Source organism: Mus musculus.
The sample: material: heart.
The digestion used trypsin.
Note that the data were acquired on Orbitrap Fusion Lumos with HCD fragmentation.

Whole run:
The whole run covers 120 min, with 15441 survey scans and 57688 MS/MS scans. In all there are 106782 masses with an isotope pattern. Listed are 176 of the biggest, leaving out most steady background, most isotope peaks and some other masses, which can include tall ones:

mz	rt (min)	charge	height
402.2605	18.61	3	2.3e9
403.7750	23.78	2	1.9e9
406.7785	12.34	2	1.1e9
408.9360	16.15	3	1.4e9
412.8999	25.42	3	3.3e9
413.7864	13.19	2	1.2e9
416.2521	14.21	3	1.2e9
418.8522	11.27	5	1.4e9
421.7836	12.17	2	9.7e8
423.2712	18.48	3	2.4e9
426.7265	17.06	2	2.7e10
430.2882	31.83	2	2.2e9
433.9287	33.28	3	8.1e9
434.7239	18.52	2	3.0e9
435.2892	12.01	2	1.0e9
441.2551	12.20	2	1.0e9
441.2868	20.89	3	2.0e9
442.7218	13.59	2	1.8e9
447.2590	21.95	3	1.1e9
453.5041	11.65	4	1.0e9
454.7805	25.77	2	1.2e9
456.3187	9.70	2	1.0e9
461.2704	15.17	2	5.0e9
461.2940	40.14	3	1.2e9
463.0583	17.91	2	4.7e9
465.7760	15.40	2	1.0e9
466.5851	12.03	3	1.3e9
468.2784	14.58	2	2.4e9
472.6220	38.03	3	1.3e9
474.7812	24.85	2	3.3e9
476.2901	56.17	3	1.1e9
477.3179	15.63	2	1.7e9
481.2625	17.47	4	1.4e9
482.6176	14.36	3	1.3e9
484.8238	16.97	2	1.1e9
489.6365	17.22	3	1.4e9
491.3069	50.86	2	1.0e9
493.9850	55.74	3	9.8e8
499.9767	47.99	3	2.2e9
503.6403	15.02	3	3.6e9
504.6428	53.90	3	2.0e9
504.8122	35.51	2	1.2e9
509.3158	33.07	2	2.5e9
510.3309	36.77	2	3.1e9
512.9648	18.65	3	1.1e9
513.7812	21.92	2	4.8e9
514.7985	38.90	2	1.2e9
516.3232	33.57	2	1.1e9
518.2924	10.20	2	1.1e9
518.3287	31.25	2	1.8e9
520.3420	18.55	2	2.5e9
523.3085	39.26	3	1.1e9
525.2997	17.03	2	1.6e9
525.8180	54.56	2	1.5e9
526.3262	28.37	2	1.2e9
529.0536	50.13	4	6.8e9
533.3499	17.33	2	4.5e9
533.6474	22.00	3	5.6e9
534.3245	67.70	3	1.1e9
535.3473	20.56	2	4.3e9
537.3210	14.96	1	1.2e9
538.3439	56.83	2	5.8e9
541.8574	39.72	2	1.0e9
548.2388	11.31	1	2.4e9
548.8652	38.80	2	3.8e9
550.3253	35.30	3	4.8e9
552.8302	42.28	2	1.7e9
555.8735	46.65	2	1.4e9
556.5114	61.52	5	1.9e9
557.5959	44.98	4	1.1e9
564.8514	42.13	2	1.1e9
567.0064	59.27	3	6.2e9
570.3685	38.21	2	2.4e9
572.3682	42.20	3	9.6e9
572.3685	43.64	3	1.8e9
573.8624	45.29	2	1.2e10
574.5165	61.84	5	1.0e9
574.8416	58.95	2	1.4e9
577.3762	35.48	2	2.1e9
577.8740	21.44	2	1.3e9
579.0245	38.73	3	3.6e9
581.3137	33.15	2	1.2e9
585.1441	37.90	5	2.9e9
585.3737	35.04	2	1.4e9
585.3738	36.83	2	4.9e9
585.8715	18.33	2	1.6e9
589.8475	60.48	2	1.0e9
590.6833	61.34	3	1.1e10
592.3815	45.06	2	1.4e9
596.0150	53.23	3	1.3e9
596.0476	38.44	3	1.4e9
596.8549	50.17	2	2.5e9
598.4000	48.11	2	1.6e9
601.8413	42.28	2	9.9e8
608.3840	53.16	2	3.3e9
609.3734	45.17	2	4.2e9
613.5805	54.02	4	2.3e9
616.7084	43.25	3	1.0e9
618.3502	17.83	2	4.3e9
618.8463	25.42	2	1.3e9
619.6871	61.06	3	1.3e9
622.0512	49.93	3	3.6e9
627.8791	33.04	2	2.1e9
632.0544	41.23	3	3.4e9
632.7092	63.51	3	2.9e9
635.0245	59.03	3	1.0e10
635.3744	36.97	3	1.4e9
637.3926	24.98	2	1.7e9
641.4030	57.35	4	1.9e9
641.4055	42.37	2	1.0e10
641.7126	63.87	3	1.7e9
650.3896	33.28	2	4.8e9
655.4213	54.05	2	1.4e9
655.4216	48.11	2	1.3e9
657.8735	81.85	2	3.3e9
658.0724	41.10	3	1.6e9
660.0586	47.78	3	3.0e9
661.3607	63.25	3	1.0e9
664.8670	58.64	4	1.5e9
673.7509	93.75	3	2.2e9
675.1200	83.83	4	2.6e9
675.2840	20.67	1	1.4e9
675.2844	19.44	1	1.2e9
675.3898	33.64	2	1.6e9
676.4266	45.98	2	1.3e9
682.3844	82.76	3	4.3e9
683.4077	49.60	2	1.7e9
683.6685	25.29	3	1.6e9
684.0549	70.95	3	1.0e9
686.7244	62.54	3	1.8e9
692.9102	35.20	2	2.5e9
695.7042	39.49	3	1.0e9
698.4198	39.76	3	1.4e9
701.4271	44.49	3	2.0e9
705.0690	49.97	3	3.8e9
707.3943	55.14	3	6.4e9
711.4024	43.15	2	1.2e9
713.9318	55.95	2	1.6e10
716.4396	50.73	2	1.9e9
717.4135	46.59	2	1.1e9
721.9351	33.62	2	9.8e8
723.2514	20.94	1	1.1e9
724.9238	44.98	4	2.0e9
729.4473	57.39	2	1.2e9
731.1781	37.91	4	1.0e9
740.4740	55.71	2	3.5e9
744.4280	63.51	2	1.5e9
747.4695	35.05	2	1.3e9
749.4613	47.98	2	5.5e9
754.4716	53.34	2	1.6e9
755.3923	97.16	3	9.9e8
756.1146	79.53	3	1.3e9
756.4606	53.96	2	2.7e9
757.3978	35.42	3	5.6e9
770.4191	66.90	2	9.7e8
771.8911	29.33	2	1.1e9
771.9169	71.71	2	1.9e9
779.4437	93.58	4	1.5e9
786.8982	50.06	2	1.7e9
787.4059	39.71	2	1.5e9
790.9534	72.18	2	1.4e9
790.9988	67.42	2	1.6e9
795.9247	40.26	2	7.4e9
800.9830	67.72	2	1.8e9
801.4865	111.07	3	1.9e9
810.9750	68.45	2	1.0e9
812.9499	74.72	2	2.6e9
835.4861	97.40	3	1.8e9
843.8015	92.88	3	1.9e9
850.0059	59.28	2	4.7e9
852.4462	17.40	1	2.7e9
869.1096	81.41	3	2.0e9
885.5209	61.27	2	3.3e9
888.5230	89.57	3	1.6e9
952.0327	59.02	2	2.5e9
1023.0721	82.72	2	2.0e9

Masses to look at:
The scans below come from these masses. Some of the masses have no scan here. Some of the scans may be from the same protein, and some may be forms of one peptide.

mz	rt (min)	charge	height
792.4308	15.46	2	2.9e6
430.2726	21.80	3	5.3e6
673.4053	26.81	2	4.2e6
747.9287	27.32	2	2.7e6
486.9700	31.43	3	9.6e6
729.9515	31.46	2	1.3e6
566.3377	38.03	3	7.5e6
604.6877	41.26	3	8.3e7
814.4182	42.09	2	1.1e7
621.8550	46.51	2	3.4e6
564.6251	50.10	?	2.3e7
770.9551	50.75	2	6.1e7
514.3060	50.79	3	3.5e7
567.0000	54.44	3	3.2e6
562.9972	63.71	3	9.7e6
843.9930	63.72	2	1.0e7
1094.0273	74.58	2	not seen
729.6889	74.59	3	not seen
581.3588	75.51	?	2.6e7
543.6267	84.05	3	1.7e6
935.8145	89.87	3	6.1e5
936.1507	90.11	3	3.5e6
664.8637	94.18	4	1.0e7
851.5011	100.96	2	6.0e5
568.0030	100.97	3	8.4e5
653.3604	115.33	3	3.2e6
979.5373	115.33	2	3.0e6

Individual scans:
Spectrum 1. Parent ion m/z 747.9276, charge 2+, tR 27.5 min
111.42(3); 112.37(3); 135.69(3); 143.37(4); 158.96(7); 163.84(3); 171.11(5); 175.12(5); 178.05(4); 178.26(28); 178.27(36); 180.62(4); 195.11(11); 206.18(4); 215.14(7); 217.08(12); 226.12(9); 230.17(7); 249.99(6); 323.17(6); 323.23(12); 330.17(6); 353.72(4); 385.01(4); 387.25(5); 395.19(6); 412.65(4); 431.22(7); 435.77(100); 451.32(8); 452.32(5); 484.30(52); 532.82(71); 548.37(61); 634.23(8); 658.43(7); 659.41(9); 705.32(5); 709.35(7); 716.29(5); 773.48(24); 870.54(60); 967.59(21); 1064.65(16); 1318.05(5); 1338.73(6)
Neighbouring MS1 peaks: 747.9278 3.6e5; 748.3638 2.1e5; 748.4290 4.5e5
Peak identities: y1+ +K(+304.21) (451.32), y2+ +P (548.37), y4+ +PQ (773.48), y5+ +P (870.54), y5++ (435.77), y6+ +P (967.59), y6++ (484.30), y7+ +P (1064.65), y7++ (532.82), b2+ +SE (217.08), b3+ +I (330.17), b4+ +T (431.22), y3-NH3+ (659.41), PP internal (195.11), IT internal (215.14), PQ internal (226.12), PPQ internal (323.17)
Top hit: SEITPPPPQPK(+304.21), high
From: Lipoamide acyltransferase component of branched-chain alpha-keto acid dehydrogenase complex, mitochondrial (Dbt, P53395)

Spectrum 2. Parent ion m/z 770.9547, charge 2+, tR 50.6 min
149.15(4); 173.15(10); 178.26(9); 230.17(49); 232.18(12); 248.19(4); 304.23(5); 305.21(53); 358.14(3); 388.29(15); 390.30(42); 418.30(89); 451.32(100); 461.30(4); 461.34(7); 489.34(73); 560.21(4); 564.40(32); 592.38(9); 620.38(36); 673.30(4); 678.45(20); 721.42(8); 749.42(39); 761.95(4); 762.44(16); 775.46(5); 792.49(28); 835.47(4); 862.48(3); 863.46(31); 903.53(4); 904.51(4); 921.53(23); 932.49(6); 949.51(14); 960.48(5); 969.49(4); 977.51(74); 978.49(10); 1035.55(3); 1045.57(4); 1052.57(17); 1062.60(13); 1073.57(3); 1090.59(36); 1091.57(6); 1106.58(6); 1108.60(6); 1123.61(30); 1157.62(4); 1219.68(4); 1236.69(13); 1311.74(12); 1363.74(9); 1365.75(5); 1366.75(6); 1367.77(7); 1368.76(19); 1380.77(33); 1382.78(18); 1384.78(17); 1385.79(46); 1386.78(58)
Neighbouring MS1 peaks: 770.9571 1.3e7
Peak identities: y1+ +K(+304.21) (451.32), y2+ +I (564.40), y3+ +N (678.45), y4+ +N (792.49), y5+ +E (921.53), y6+ +M (1052.57), y7+ +A (1123.61), b1+ +(+304.21)-L (418.30), b2+ +A (489.34), b3+ +M (620.38), b4+ +E (749.42), b5+ +N (863.46), b6+ +N (977.51), b7+ +I (1090.59), y4-NH3+ (775.46), y5-H2O+ (903.53), y5-NH3+ (904.51), y6-NH3+ (1035.55), y7-NH3+ (1106.58), b6-NH3+ (960.48), b7-NH3+ (1073.57), a1+ (390.30), a2+ (461.34), a3+ (592.38), a4+ (721.42), a5+ (835.47), a6+ (949.51), a7+ (1062.60), prec-H2O++ (761.95), prec-NH3++ (762.44), ENN internal (358.14), whole tag (305.21)
Top hit: (+304.21)-LAMENNIK(+304.21), high
From: Lipoamide acyltransferase component of branched-chain alpha-keto acid dehydrogenase complex, mitochondrial (Dbt, P53395)

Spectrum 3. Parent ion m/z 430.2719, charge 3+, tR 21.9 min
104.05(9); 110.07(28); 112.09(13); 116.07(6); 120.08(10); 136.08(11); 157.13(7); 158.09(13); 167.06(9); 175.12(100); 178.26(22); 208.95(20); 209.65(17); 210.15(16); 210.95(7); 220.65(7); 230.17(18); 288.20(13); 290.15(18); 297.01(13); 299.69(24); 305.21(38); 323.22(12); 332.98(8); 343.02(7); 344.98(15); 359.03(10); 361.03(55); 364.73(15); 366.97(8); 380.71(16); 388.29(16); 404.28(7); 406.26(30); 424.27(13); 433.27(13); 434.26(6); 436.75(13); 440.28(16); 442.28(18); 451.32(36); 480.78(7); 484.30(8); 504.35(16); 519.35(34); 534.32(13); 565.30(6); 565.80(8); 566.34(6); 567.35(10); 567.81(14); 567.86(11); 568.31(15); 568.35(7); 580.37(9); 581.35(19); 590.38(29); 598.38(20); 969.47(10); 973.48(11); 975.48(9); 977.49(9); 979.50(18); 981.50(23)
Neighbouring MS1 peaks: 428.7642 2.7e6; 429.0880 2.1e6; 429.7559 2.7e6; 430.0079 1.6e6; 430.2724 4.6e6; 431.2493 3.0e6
Peak identities: y1+ +R (175.12), y5+ (598.38), y5++ (299.69), y8++ +LAT (442.28), b1+ +(+304.21)-T (406.26), b2+ +L (519.35), b3+ +A (590.38), y1-NH3+ (158.09), y4-NH3+ (484.30), y5-NH3+ (581.35), y8-H2O++ (433.27), prec-H2O+++ (424.27), immonium R-NH3 (112.09), whole tag (305.21)
Top hit: (+304.21)-TLATPAVRR, fairly high
From: Lipoamide acyltransferase component of branched-chain alpha-keto acid dehydrogenase complex, mitochondrial (Dbt, P53395)

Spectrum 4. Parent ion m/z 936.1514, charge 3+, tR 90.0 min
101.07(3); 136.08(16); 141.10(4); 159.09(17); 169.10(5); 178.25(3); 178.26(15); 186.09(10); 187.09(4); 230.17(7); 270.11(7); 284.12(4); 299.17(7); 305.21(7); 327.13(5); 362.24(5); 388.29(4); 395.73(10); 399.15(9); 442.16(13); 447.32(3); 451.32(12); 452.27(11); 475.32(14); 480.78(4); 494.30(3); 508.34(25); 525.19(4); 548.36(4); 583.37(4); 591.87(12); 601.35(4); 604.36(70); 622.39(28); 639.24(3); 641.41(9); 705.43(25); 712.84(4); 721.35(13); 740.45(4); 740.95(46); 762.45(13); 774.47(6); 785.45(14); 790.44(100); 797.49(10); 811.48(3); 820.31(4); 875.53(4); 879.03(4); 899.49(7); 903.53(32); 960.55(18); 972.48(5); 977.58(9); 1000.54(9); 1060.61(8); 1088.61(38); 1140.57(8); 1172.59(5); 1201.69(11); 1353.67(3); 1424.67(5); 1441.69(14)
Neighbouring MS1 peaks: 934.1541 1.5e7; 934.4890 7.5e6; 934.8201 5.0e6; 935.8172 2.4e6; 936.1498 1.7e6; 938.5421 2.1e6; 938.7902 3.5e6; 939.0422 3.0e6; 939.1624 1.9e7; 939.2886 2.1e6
Peak identities: y1+ +K(+304.21) (451.32), y2+ +G (508.34), y3+ +N (622.39), y4+ +Y (785.45), y5+ +N (899.49), y6+ +T (1000.54), y8+ +GD (1172.59), y11+ +PGD (1441.69), y11++ (721.35), b1+ +(+304.21)-G (362.24), b2+ +L (475.32), b3+ +E (604.36), b4+ +W (790.44), b5+ +I (903.53), b6+ +G (960.55), b7+ +Q (1088.61), b8+ +I (1201.69), y11-NH3+ (1424.67), y11-NH3++ (712.84), a2+ (447.32), a4+ (762.45), a5+ (875.53), a7+ (1060.61), GQ internal (186.09), PGD internal (270.11), IGQ internal (299.17), PGDG internal (327.13), PGDGD internal (442.16), immonium Q (101.07), immonium Y (136.08), immonium W (159.09), whole tag (305.21)
Top hit: (+304.21)-GLEWIGQIYPGDGDTNYNGK(+304.21) as its M+1 isotope, high
From: Immunoglobulin heavy variable 1-80 (Ighv1-80, A0A075B5Y3)

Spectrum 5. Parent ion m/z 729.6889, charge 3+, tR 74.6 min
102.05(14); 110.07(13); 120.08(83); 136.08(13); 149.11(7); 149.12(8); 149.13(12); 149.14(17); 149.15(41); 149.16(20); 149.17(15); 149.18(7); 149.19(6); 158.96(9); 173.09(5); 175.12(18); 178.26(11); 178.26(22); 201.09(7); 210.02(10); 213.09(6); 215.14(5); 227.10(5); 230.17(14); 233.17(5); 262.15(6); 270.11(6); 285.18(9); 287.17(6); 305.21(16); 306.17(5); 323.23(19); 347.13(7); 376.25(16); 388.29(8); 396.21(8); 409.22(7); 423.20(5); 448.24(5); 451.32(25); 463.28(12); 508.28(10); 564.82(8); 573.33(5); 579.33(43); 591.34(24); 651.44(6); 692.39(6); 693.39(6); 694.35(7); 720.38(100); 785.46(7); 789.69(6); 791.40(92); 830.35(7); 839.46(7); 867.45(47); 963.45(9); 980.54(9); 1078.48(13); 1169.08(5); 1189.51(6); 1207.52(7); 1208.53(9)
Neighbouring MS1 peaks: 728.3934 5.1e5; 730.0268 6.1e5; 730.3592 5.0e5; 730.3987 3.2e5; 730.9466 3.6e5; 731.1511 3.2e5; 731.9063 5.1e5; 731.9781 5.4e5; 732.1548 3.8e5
Peak identities: y1+ +R (175.12), y2+ +S (262.15), y3+ +F (409.22), y5+ +GL (579.33), y6+ +D (694.35), y7+ +P (791.40), y7++ (396.21), y9+ +GD (963.45), y10+ +D (1078.48), y11+ +E (1207.52), b1+ +(+304.21)-A (376.25), b2+ +S (463.28), b3+ +Q (591.34), b4+ +E (720.38), b5+ +F (867.45), b6+ +L (980.54), y11-H2O+ (1189.51), b3-H2O+ (573.33), a4+ (692.39), a5+ (839.46), DP internal (213.09), GDP internal (270.11), immonium E (102.05), immonium F (120.08), whole tag (305.21), y11+ M+1 (1208.53)
Top hit: (+304.21)-ASQEFLEDGDPDGLFSR, high
From: Zinc finger CCCH-type antiviral protein 1 (Zc3hav1, Q3UPF5)

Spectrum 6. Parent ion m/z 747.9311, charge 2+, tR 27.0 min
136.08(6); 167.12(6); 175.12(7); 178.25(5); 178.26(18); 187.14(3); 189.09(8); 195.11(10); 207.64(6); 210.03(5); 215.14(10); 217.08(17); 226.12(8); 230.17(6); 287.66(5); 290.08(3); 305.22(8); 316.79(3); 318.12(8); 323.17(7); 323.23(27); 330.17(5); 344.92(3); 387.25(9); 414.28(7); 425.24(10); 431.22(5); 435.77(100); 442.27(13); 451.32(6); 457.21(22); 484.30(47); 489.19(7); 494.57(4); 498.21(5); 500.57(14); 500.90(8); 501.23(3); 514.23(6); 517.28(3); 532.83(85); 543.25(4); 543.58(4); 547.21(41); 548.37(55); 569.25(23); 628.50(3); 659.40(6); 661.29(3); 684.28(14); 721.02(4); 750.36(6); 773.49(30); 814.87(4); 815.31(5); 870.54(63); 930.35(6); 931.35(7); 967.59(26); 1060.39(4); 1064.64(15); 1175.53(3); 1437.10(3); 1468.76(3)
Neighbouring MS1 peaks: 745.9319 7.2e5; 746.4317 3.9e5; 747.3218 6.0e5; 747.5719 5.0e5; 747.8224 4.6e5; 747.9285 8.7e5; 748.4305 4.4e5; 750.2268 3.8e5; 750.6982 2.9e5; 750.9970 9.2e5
Same precursor as scan 1. The peaks in common include that scan's y2+, y4+, y5+, y5++, y6+, y6++, y7+ and y7++.
Peak identities: y1+ +K(+304.21) (451.32), y2+ +P (548.37), y4+ +PQ (773.49), y5+ +P (870.54), y5++ (435.77), y6+ +P (967.59), y6++ (484.30), y7+ +P (1064.64), y7++ (532.83), b2+ +SE (217.08), b3+ +I (330.17), b4+ +T (431.22), y3-NH3+ (659.40), a2+ (189.09), PP-CO internal (167.12), IT-CO internal (187.14), PP internal (195.11), IT internal (215.14), PQ internal (226.12), PPQ internal (323.17), PPPPQ internal (517.28), whole tag (305.22)
Top hit: SEITPPPPQPK(+304.21), high
From: Lipoamide acyltransferase component of branched-chain alpha-keto acid dehydrogenase complex, mitochondrial (Dbt, P53395)

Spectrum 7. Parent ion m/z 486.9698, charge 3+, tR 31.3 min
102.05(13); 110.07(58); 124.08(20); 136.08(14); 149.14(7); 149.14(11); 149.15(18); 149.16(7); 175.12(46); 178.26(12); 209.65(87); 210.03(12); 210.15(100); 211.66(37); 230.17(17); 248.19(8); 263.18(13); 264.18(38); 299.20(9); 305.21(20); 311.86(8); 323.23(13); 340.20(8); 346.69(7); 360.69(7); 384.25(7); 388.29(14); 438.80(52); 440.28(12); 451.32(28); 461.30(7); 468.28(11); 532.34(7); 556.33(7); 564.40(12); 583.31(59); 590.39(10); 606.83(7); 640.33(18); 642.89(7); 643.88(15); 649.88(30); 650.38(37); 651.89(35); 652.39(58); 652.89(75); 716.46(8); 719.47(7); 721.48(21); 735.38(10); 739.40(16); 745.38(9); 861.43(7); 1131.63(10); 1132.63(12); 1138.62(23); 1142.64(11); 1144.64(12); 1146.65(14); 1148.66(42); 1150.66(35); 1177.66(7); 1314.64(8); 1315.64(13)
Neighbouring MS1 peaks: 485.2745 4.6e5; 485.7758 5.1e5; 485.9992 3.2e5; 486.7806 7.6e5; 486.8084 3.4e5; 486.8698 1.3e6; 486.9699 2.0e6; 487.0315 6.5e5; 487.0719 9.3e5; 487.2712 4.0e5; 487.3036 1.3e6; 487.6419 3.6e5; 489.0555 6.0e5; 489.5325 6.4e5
Peak identities: y1+ +R (175.12), y5++ (438.80), b1+ +(+304.21)-Y (468.28), b2+ +D (583.31), b3+ +G (640.33), b4+ +V (739.40), y2-NH3+ (590.39), a1+ (440.28), immonium Y (136.08), whole tag (305.21)
Top hit: (+304.21)-YDGVIK(+304.21)R, high
From: Lipoamide acyltransferase component of branched-chain alpha-keto acid dehydrogenase complex, mitochondrial (Dbt, P53395)

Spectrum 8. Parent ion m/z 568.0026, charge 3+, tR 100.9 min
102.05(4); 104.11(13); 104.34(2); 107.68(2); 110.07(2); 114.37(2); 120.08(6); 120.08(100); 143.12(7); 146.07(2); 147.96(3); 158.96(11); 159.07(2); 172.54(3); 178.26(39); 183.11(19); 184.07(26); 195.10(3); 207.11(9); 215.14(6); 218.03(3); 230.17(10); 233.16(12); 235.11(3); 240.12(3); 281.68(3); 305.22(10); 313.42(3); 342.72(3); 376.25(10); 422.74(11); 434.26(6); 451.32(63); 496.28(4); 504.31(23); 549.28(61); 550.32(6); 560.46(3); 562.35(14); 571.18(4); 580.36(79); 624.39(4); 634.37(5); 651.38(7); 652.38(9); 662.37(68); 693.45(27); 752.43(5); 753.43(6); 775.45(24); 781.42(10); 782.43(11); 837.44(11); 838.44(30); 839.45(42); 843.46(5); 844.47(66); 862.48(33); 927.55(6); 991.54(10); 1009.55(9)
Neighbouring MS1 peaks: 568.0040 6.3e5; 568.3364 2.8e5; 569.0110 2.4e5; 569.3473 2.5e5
Peak identities: y1+ +K(+304.21) (451.32), y2+ +E (580.36), y3+ +L (693.45), y5+ +SF (927.55), b1+ +(+304.21)-E (434.26), b2+ +D (549.28), b3+ +I (662.37), b4+ +L (775.45), b5+ +S (862.48), b6+ +F (1009.55), y2-H2O+ (562.35), y2-H2O++ (281.68), b5-H2O+ (844.47), b6-H2O+ (991.54), a3+ (634.37), SF-CO internal (207.11), SF internal (235.11), immonium E (102.05), immonium F (120.08), whole tag (305.22)
Top hit: (+304.21)-EDILSFLEK(+304.21), high
From: Lipoamide acyltransferase component of branched-chain alpha-keto acid dehydrogenase complex, mitochondrial (Dbt, P53395)

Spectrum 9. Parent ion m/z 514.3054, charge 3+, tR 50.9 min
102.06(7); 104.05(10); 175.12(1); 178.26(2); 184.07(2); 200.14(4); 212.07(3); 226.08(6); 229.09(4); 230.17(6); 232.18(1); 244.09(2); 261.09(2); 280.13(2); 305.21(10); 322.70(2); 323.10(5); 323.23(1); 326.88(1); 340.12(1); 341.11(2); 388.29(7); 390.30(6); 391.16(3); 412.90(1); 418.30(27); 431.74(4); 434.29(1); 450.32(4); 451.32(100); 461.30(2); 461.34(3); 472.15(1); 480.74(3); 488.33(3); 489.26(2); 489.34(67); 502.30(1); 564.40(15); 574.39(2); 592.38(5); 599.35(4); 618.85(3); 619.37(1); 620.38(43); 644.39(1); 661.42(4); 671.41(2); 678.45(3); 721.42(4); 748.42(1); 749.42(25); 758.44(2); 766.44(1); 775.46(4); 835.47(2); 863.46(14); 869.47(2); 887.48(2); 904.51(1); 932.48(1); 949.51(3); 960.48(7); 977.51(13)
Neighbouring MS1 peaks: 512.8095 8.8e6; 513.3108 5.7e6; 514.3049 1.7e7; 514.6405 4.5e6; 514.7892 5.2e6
Same neutral mass as scan 2, at another charge and at about the same time. Recurring here: scan 2's b2+, b3+, b4+, b5+, b6+, y1+, y2+ and y3+.
Peak identities: y1+ +K(+304.21) (451.32), y2+ +I (564.40), y3+ +N (678.45), b1+ +(+304.21)-L (418.30), b2+ +A (489.34), b3+ +M (620.38), b4+ +E (749.42), b5+ +N (863.46), b6+ +N (977.51), y1-NH3+ (434.29), y3-NH3+ (661.42), y4-NH3+ (775.46), y5-NH3+ (904.51), b6-NH3+ (960.48), a1+ (390.30), a2+ (461.34), a3+ (592.38), a4+ (721.42), a5+ (835.47), a6+ (949.51), EN-H2O internal (226.08), NN internal (229.09), EN internal (244.09), ME internal (261.09), immonium E (102.06), immonium M (104.05), whole tag (305.21)
Top hit: (+304.21)-LAMENNIK(+304.21), high
From: Lipoamide acyltransferase component of branched-chain alpha-keto acid dehydrogenase complex, mitochondrial (Dbt, P53395)

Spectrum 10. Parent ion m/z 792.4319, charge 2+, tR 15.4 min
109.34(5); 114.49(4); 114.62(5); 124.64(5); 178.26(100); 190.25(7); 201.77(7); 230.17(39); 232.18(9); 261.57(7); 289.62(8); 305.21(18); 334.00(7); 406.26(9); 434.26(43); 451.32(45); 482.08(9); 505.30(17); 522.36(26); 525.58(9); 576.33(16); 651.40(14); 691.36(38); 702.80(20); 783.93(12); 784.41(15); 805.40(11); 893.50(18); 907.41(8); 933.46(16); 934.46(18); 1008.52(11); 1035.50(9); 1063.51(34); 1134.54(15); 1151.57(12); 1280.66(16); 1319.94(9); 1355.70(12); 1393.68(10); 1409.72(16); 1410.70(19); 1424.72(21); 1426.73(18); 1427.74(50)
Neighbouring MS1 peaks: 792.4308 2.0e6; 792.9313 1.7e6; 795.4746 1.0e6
Peak identities: y1+ +K(+304.21) (451.32), y2+ +A (522.36), y3+ +E (651.40), y5+ +NQ (893.50), y6+ +D (1008.52), b1+ +(+304.21)-E (434.26), b2+ +A (505.30), b3+ +A (576.33), b4+ +D (691.36), b5+ +N (805.40), b6+ +Q (933.46), a1+ (406.26), prec-NH3++ (783.93), whole tag (305.21), b6+ M+1 (934.46)
Top hit: (+304.21)-EAADNQEAK(+304.21), high
From: SPARC-like protein 1 (Sparcl1, P70663)

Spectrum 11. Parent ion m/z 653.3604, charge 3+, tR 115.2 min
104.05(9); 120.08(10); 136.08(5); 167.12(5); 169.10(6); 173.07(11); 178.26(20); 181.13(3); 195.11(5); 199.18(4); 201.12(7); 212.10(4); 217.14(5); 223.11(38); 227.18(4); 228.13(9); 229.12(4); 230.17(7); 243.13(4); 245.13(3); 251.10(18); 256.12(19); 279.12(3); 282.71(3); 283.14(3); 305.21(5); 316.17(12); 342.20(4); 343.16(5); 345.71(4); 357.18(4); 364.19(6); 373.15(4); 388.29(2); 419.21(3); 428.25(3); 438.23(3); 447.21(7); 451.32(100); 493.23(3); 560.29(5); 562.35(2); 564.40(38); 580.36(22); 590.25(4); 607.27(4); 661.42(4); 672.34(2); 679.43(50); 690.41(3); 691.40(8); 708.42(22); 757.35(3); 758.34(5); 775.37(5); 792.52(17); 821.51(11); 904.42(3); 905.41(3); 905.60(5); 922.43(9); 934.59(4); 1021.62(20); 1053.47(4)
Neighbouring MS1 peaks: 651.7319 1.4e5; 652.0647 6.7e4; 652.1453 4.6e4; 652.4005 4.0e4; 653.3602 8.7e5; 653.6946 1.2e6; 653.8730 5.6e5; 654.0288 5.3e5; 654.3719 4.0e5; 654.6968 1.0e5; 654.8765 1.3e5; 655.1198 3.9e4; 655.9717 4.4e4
Peak identities: y1+ +K(+304.21) (451.32), y2+ +L (564.40), y2++ (282.71), y3+ +D (679.43), y4+ +L (792.52), y5+ +L (905.60), b2+ +SY (251.10), b3+ +L (364.19), b4+ +E (493.23), b5+ +N (607.27), b7+ +PA (775.37), b8+ +F (922.43), b9+ +M (1053.47), y3-H2O+ (661.42), b5-NH3+ (590.25), b7-H2O+ (757.35), b7-NH3+ (758.34), b8-H2O+ (904.42), b8-NH3+ (905.41), a2+ (223.11), PA internal (169.10), LL-CO internal (199.18), LD-CO internal (201.12), NP internal (212.10), ML-CO internal (217.14), LL internal (227.18), LD internal (229.12), LE internal (243.13), ML internal (245.13), FM internal (279.12), NPA internal (283.14), PAF internal (316.17), LLD internal (342.20), LEN internal (357.18), PAFM internal (447.21), PAFML internal (560.29), immonium M (104.05), immonium F (120.08), immonium Y (136.08), whole tag (305.21)
Top hit: SYLENPAFMLLDLK(+304.21), high
From: Lipoamide acyltransferase component of branched-chain alpha-keto acid dehydrogenase complex, mitochondrial (Dbt, P53395)

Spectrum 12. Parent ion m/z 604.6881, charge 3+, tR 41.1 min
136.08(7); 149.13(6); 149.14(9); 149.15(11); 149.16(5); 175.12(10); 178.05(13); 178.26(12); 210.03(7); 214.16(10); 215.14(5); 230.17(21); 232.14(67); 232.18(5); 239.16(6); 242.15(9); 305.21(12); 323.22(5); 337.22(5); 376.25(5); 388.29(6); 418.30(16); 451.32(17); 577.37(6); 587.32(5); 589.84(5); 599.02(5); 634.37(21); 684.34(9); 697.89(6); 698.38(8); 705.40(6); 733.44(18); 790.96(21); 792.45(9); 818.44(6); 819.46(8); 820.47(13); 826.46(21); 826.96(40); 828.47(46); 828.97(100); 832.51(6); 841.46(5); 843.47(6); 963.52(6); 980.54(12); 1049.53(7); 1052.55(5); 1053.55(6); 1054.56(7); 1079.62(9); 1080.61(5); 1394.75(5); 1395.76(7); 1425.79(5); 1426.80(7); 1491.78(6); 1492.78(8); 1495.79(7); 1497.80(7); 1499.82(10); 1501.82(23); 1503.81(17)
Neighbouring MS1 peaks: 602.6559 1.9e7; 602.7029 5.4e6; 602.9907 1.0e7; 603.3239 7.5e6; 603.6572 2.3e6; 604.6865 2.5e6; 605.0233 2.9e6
Peak identities: y1+ +R (175.12), y2+ +G (232.14), y7+ (980.54), y8+ +V (1079.62), y9++ +V (589.84), y11+ +SE (1394.75), y11++ (697.89), b1+ +(+304.21)-L (418.30), b3+ +SE (634.37), b4+ +V (733.44), b5+ +V (832.51), b10++ (790.96), y7-NH3+ (963.52), prec-NH3+++ (599.02), whole tag (305.21), y11++ M+1 (698.38), y11+ M+1 (1395.76)
Top hit: (+304.21)-LSEVVGSGK(+304.21)DGR, high
From: Lipoamide acyltransferase component of branched-chain alpha-keto acid dehydrogenase complex, mitochondrial (Dbt, P53395)

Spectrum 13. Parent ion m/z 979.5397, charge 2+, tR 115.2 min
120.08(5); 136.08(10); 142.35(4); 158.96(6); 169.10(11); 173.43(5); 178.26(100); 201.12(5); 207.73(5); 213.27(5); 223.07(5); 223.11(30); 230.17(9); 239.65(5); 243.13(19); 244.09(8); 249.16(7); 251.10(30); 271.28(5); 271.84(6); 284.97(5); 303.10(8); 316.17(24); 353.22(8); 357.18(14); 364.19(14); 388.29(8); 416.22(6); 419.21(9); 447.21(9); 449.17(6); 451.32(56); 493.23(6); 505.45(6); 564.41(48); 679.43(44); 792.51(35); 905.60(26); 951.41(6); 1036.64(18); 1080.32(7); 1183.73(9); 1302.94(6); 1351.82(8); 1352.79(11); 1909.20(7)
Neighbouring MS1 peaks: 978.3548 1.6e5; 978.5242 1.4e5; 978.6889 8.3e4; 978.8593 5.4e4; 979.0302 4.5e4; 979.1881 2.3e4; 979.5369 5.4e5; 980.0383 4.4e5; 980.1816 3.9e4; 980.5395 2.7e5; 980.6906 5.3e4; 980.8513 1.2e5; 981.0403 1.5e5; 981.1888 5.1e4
Same neutral mass as scan 11, in a different charge state and at about the same time. Recurring here: that scan's b2+, b3+, b4+, y1+, y2+, y3+, y4+ and y5+.
Peak identities: y1+ +K(+304.21) (451.32), y2+ +L (564.41), y3+ +D (679.43), y4+ +L (792.51), y5+ +L (905.60), y6+ +M (1036.64), b2+ +SY (251.10), b3+ +L (364.19), b4+ +E (493.23), a2+ (223.11), PA internal (169.10), LE internal (243.13), EN internal (244.09), PAF internal (316.17), LEN internal (357.18), PAFM internal (447.21), immonium F (120.08), immonium Y (136.08)
Top hit: SYLENPAFMLLDLK(+304.21), high
From: Lipoamide acyltransferase component of branched-chain alpha-keto acid dehydrogenase complex, mitochondrial (Dbt, P53395)

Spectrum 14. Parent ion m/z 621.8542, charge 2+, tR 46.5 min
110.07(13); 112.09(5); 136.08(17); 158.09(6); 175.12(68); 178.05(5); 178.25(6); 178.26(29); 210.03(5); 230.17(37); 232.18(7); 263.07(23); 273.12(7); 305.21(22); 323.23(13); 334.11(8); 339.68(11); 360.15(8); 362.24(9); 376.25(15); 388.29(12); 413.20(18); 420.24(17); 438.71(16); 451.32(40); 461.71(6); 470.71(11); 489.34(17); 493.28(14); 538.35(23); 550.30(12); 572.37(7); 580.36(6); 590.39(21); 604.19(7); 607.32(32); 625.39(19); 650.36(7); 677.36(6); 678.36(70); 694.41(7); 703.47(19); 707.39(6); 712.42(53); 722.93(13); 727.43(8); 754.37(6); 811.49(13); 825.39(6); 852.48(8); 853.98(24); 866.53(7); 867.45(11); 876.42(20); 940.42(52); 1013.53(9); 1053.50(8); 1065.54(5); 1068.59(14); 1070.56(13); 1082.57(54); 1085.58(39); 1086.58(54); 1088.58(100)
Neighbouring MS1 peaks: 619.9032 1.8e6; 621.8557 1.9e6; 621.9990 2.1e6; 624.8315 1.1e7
Peak identities: y1+ +R (175.12), y6+ (754.37), y7+ +L (867.45), b1+ +(+304.21)-A (376.25), b2+ +L (489.34), b3+ +T (590.39), b4+ +L (703.47), b5+ +Y (866.53), b7+ +SD (1068.59), y1-NH3+ (158.09), y2-NH3+ (273.12), y3-NH3+ (360.15), b3-H2O+ (572.37), immonium R-NH3 (112.09), immonium Y (136.08), whole tag (305.21)
Top hit: (+304.21)-ALTLYSDR, high
From: Store-operated calcium entry-associated regulatory factor (Saraf, Q8R3Q0)

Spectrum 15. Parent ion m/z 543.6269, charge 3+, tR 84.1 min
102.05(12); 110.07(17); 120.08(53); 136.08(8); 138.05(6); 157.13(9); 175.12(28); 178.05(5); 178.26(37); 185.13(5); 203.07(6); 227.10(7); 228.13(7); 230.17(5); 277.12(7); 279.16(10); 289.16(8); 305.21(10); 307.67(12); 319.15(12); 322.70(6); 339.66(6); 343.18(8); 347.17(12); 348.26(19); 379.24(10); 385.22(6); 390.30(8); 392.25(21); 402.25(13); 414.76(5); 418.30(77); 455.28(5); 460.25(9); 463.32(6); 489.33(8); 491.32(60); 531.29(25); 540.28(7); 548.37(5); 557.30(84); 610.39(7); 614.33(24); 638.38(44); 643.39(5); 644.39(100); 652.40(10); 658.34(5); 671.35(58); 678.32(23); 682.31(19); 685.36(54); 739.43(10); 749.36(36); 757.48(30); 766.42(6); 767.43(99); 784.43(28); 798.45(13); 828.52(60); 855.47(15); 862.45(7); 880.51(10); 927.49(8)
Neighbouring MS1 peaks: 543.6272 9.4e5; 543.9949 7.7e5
Peak identities: y1+ +R (175.12), y2+ +N (289.16), y3+ +L (402.25), y4+ +E (531.29), y5+ +M(+15.99) (678.32), y5++ (339.66), y6+ +A (749.36), y7+ +I (862.45), b1+ +(+304.21)-S (392.25), b2+ +V (491.32), b3+ +F (638.38), b4+ +E (767.43), b5+ +I (880.51), y3-NH3+ (385.22), y5-CH4SO+ (614.33), y5-CH4SO++ (307.67), y6-CH4SO+ (685.36), y7-CH4SO+ (798.45), y8-CH4SO+ (927.49), a2+ (463.32), a3+ (610.39), a4+ (739.43), immonium E (102.05), immonium F (120.08), whole tag (305.21)
Top hit: (+304.21)-SVFEIAM(+15.99)ELNR, high
From: Lipoamide acyltransferase component of branched-chain alpha-keto acid dehydrogenase complex, mitochondrial (Dbt, P53395)

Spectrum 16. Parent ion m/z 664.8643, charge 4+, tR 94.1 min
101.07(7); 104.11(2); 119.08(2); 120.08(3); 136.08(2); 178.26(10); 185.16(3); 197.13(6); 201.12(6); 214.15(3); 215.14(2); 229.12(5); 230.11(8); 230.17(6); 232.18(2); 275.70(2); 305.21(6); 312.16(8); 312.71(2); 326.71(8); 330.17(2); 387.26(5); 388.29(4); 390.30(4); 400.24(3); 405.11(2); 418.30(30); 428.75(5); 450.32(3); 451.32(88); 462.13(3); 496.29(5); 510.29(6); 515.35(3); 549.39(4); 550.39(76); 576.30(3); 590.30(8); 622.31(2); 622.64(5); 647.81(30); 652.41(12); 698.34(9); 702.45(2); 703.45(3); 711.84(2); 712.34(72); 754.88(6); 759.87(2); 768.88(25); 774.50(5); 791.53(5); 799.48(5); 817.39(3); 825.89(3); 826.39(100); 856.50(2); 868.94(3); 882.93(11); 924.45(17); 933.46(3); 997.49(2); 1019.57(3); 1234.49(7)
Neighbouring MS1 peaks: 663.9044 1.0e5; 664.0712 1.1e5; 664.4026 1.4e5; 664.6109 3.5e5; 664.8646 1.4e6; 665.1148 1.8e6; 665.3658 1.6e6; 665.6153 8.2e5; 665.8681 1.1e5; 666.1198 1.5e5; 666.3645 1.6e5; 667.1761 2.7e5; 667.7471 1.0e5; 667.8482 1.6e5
Peak identities: y1+ +K(+304.21) (451.32), y2+ +V (550.39), y2++ (275.70), y4+ +QL (791.53), b1+ +(+304.21)-I (418.30), b2+ +P (515.35), b3+ +H (652.41), b3++ (326.71), b4+ +F (799.48), b4++ (400.24), b5+ +G (856.50), b5++ (428.75), b6+ +Y (1019.57), b6++ (510.29), b7++ +C(+57.02) (590.30), b8++ +D (647.81), b9++ +E (712.34), b10++ +I (768.88), b11++ +D (826.39), b12++ +L (882.93), b13++ +T (933.46), b14++ +Q (997.49), y4-NH3+ (774.50), b10-H2O++ (759.87), b11-H2O++ (817.39), b13-H2O++ (924.45), a1+ (390.30), LT-H2O internal (197.13), ID-CO internal (201.12), LT internal (215.14), ID internal (229.12), TQ internal (230.11), DLT-H2O internal (312.16), DLT internal (330.17), C(+57.02)DE internal (405.11), immonium Q (101.07), immonium F (120.08), immonium Y (136.08), whole tag (305.21)
Top hit: (+304.21)-IPHFGYC(+57.02)DEIDLTQLVK(+304.21), high
From: Lipoamide acyltransferase component of branched-chain alpha-keto acid dehydrogenase complex, mitochondrial (Dbt, P53395)

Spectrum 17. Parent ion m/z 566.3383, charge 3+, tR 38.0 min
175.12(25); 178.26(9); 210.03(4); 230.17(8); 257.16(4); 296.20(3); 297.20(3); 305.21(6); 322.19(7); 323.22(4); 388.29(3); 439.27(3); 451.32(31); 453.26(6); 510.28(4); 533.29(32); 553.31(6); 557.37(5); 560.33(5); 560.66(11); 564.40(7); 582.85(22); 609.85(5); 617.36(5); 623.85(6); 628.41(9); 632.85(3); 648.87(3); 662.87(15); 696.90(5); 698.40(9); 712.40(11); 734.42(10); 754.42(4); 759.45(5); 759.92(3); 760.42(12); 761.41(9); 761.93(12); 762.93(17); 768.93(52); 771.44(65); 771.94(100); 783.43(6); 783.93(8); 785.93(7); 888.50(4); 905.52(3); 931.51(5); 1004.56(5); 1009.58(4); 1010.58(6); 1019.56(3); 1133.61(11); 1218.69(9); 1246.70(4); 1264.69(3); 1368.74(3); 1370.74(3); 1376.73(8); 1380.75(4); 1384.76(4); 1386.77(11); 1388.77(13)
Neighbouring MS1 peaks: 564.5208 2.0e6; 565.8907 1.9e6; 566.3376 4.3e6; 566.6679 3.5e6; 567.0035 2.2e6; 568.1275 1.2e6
Relative to scan 2, this peptide measures about 156.10 Da heavier. Recurring here: that scan's y1+ and y2+. Shifted by that mass: scan 2's b4+ to 905.52 (b5+ here), b5+ to 1019.56 (b6+ here), b6+ to 1133.61 (b7+ here), b7+ to 1246.70 (b8+ here).
Peak identities: y1+ +K(+304.21) (451.32), y2+ +I (564.40), b3++ +(+304.21)-RLA (323.22), b5+ +ME (905.52), b5++ (453.26), b6+ +N (1019.56), b6++ (510.28), b7+ +N (1133.61), b8+ +I (1246.70), b8++ (623.85), y8-H2O+ (1218.69), b2-NH3+ (557.37), b3-NH3+ (628.41), b4-NH3+ (759.45), b5-NH3+ (888.50), prec-H2O+++ (560.33), prec-NH3+++ (560.66), whole tag (305.21)
Top hit: (+304.21)-RLAMENNIK(+304.21), high
From: Lipoamide acyltransferase component of branched-chain alpha-keto acid dehydrogenase complex, mitochondrial (Dbt, P53395)

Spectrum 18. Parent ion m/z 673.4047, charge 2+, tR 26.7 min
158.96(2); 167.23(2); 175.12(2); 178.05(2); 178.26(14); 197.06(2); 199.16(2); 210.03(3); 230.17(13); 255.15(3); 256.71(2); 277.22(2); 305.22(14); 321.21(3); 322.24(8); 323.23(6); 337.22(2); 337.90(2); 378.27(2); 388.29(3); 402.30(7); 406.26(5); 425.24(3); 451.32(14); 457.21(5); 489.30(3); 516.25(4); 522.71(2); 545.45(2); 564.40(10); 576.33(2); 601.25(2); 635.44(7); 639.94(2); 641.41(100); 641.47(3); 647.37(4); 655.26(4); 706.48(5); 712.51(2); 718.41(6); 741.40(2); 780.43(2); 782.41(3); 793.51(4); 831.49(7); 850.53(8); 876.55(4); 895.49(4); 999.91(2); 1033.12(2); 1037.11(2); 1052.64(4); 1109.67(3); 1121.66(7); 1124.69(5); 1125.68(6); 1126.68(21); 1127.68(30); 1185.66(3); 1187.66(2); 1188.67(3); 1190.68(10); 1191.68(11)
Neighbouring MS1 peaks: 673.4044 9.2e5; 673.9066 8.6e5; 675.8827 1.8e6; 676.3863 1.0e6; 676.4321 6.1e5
Peak identities: y1+ +K(+304.21) (451.32), y2+ +L (564.40), y3+ +A (635.44), y4+ +A (706.48), y5+ +S (793.51), b1+ +(+304.21)-T (406.26), b5+ (782.41), b6+ +L (895.49), y6-CH4SO+ (876.55), b2-CH4SO+ (489.30), b3-CH4SO+ (576.33), b4-CH4SO+ (647.37), b5-CH4SO+ (718.41), b6-CH4SO+ (831.49), a1+ (378.27), prec-CH4SO++ (641.41), whole tag (305.22)
Top hit: (+304.21)-TM(+15.99)SAALK(+304.21), fairly high
From: Lipoamide acyltransferase component of branched-chain alpha-keto acid dehydrogenase complex, mitochondrial (Dbt, P53395)

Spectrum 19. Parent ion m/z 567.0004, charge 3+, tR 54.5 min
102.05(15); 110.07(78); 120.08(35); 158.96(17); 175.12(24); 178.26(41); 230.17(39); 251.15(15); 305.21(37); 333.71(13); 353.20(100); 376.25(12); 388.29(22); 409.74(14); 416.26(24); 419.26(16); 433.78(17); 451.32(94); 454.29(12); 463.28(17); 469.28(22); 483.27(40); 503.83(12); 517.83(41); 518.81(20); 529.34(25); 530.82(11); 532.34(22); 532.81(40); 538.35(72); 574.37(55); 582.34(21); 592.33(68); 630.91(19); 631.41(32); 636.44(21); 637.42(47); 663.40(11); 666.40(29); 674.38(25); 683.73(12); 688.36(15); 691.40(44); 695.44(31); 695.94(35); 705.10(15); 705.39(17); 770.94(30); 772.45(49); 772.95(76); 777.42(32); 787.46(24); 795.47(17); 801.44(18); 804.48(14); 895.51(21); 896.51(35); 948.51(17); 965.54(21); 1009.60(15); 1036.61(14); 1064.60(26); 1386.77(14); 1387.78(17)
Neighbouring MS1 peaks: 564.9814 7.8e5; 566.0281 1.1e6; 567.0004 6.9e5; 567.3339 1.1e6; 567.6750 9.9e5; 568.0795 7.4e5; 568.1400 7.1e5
Peak identities: y1+ +R (175.12), y3+ +LQ (416.26), y4+ +L (529.34), y5+ +H (666.40), y5++ (333.71), y7+ +TQ (895.51), b1+ +(+304.21)-A (376.25), b2+ +S (463.28), b3+ +E (592.33), b4+ +V (691.40), b5+ +L (804.48), a4+ (663.40), immonium E (102.05), immonium H (110.07), whole tag (305.21)
Top hit: (+304.21)-ASEVLTQHLLQR, high
From: Uncharacterized protein C15orf61 homolog (Q0VG49)
Apparently also in the isolation window: (+304.21)-REDLFVVSK(+304.21), 3+, precursor 567.68. Ions: y1+ (451.32), y2+ (538.35), y3+ (637.42), b3+ (705.39), b5+ (965.54), b6+ (1064.60)

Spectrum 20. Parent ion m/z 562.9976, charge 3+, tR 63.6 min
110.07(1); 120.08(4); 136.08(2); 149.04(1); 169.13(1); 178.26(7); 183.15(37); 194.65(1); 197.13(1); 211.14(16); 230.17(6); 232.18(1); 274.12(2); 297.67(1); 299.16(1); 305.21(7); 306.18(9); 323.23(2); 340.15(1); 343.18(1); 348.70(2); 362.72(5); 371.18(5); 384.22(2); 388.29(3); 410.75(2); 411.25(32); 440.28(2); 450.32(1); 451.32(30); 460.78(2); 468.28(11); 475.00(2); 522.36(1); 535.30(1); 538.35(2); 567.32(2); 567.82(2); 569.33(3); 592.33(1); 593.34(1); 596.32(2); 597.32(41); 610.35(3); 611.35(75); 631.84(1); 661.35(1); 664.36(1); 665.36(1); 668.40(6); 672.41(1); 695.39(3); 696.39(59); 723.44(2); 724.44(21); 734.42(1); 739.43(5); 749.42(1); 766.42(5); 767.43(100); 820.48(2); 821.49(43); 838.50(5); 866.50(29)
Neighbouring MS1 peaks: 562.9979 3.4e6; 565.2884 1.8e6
Peak identities: y1+ +K(+304.21) (451.32), y2+ +C(+57.02) (611.35), y2++ (306.18), y3+ +L (724.44), y3++ (362.72), y4+ +P (821.49), y4++ (411.25), y5++ +V (460.78), b1+ +(+304.21)-Y (468.28), b2+ +E (597.32), b3+ +V (696.39), b4+ +A (767.43), b5+ +V (866.50), y2-H2O+ (593.34), y2-NH3++ (297.67), b4-H2O+ (749.42), a1+ (440.28), a2+ (569.33), a3+ (668.40), a4+ (739.43), a5+ (838.50), VP-CO internal (169.13), PL-CO internal (183.15), VP internal (197.13), PL internal (211.14), LC(+57.02) internal (274.12), PLC(+57.02) internal (371.18), immonium Y (136.08), whole tag (305.21)
Top hit: (+304.21)-YEVAVPLC(+57.02)K(+304.21), high
From: Kinesin light chain (Klc2, Q91YS4) (or a close relative)

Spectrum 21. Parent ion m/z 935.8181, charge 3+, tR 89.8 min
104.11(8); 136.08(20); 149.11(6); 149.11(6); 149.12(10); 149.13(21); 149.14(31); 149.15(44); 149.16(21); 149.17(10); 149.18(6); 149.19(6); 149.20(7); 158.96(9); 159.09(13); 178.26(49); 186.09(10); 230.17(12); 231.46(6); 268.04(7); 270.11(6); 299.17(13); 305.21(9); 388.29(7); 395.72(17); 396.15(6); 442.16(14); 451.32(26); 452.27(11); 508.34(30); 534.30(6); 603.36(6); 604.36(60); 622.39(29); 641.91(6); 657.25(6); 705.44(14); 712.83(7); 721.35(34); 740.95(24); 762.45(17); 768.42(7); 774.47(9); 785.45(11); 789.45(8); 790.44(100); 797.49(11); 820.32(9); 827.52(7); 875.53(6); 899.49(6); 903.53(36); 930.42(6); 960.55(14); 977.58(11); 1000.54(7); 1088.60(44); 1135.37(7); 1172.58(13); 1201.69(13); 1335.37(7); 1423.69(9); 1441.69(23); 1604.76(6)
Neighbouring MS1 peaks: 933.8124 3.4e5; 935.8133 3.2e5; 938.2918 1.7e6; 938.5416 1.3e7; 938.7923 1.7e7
Peak identities: y1+ +K(+304.21) (451.32), y2+ +G (508.34), y3+ +N (622.39), y4+ +Y (785.45), y5+ +N (899.49), y6+ +T (1000.54), y8+ +GD (1172.58), y11+ +PGD (1441.69), y11++ (721.35), y12+ +Y (1604.76), b3+ +(+304.21)-GLE (604.36), b4+ +W (790.44), b5+ +I (903.53), b6+ +G (960.55), b7+ +Q (1088.60), b8+ +I (1201.69), y4-NH3+ (768.42), y11-H2O+ (1423.69), y11-NH3++ (712.83), a4+ (762.45), a5+ (875.53), GQ internal (186.09), PGD internal (270.11), IGQ internal (299.17), PGDGD internal (442.16), immonium Y (136.08), immonium W (159.09), whole tag (305.21)
Top hit: (+304.21)-GLEWIGQIYPGDGDTNYNGK(+304.21), high
From: Immunoglobulin heavy variable 1-80 (Ighv1-80, A0A075B5Y3)

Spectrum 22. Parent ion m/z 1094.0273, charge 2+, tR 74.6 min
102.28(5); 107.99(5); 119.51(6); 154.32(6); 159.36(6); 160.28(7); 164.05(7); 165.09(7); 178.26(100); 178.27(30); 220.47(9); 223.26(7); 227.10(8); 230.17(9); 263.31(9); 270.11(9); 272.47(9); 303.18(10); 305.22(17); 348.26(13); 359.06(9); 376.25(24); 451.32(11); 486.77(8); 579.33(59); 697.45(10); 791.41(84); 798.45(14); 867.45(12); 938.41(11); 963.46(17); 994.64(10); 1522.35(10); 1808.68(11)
The same neutral mass as scan 5, in a different charge state and at about the same time. The peaks in common include that scan's b1+, b5+, y5+, y7+ and y9+.
Peak identities: y5+ (579.33), y7+ +PD (791.41), y9+ +GD (963.46), b1+ +(+304.21)-A (376.25), b5+ (867.45), a1+ (348.26), GDP internal (270.11), whole tag (305.22)
Top hit: (+304.21)-ASQEFLEDGDPDGLFSR, fairly high
From: Zinc finger CCCH-type antiviral protein 1 (Zc3hav1, Q3UPF5)

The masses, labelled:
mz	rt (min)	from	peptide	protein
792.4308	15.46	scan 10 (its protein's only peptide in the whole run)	(+304.21)-EAADNQEAK(+304.21)	Sparcl1 (rests on one peptide)
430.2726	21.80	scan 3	(+304.21)-TLATPAVRR	Dbt
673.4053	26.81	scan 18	(+304.21)-TM(+15.99)SAALK(+304.21)	Dbt
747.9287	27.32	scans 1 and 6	SEITPPPPQPK(+304.21)	Dbt
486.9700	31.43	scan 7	(+304.21)-YDGVIK(+304.21)R	Dbt
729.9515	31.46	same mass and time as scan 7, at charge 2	(+304.21)-YDGVIK(+304.21)R	Dbt
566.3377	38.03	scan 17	(+304.21)-RLAMENNIK(+304.21)	Dbt
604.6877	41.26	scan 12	(+304.21)-LSEVVGSGK(+304.21)DGR	Dbt
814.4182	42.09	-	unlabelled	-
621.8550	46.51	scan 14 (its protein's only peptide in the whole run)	(+304.21)-ALTLYSDR	Saraf (rests on one peptide)
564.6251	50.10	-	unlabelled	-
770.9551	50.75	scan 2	(+304.21)-LAMENNIK(+304.21)	Dbt
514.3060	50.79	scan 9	(+304.21)-LAMENNIK(+304.21)	Dbt
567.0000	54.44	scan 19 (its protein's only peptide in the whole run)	(+304.21)-ASEVLTQHLLQR	Uncharacterized protein C15orf61 homolog (Q0VG49) (rests on one peptide)
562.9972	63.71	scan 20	(+304.21)-YEVAVPLC(+57.02)K(+304.21)	Klc2 (or a close relative)
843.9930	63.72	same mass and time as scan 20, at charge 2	(+304.21)-YEVAVPLC(+57.02)K(+304.21)	Klc2 (or a close relative)
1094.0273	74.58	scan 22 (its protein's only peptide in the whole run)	(+304.21)-ASQEFLEDGDPDGLFSR	Zc3hav1 (rests on one peptide)
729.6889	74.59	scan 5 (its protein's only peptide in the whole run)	(+304.21)-ASQEFLEDGDPDGLFSR	Zc3hav1 (rests on one peptide)
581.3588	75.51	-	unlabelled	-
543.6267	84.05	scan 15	(+304.21)-SVFEIAM(+15.99)ELNR	Dbt
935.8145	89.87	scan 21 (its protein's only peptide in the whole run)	(+304.21)-GLEWIGQIYPGDGDTNYNGK(+304.21)	Ighv1-80 (rests on one peptide)
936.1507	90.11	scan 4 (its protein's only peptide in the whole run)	(+304.21)-GLEWIGQIYPGDGDTNYNGK(+304.21) as its M+1 isotope	Ighv1-80 (rests on one peptide)
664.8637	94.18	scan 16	(+304.21)-IPHFGYC(+57.02)DEIDLTQLVK(+304.21)	Dbt
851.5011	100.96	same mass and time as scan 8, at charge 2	(+304.21)-EDILSFLEK(+304.21)	Dbt
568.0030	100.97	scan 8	(+304.21)-EDILSFLEK(+304.21)	Dbt
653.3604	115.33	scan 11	SYLENPAFMLLDLK(+304.21)	Dbt
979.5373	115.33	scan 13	SYLENPAFMLLDLK(+304.21)	Dbt

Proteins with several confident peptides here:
- Scans 1, 2, 3, 6, 7, 8, 9, 11, 12, 13, 15, 16, 17 and 18: 11 peptides of Lipoamide acyltransferase component of branched-chain alpha-keto acid dehydrogenase complex, mitochondrial (Dbt, P53395). These scans cover residues 114-120, 171-199, 203-211, 223-233, 266-289, 366-376 and 469-482 of its 482 residues.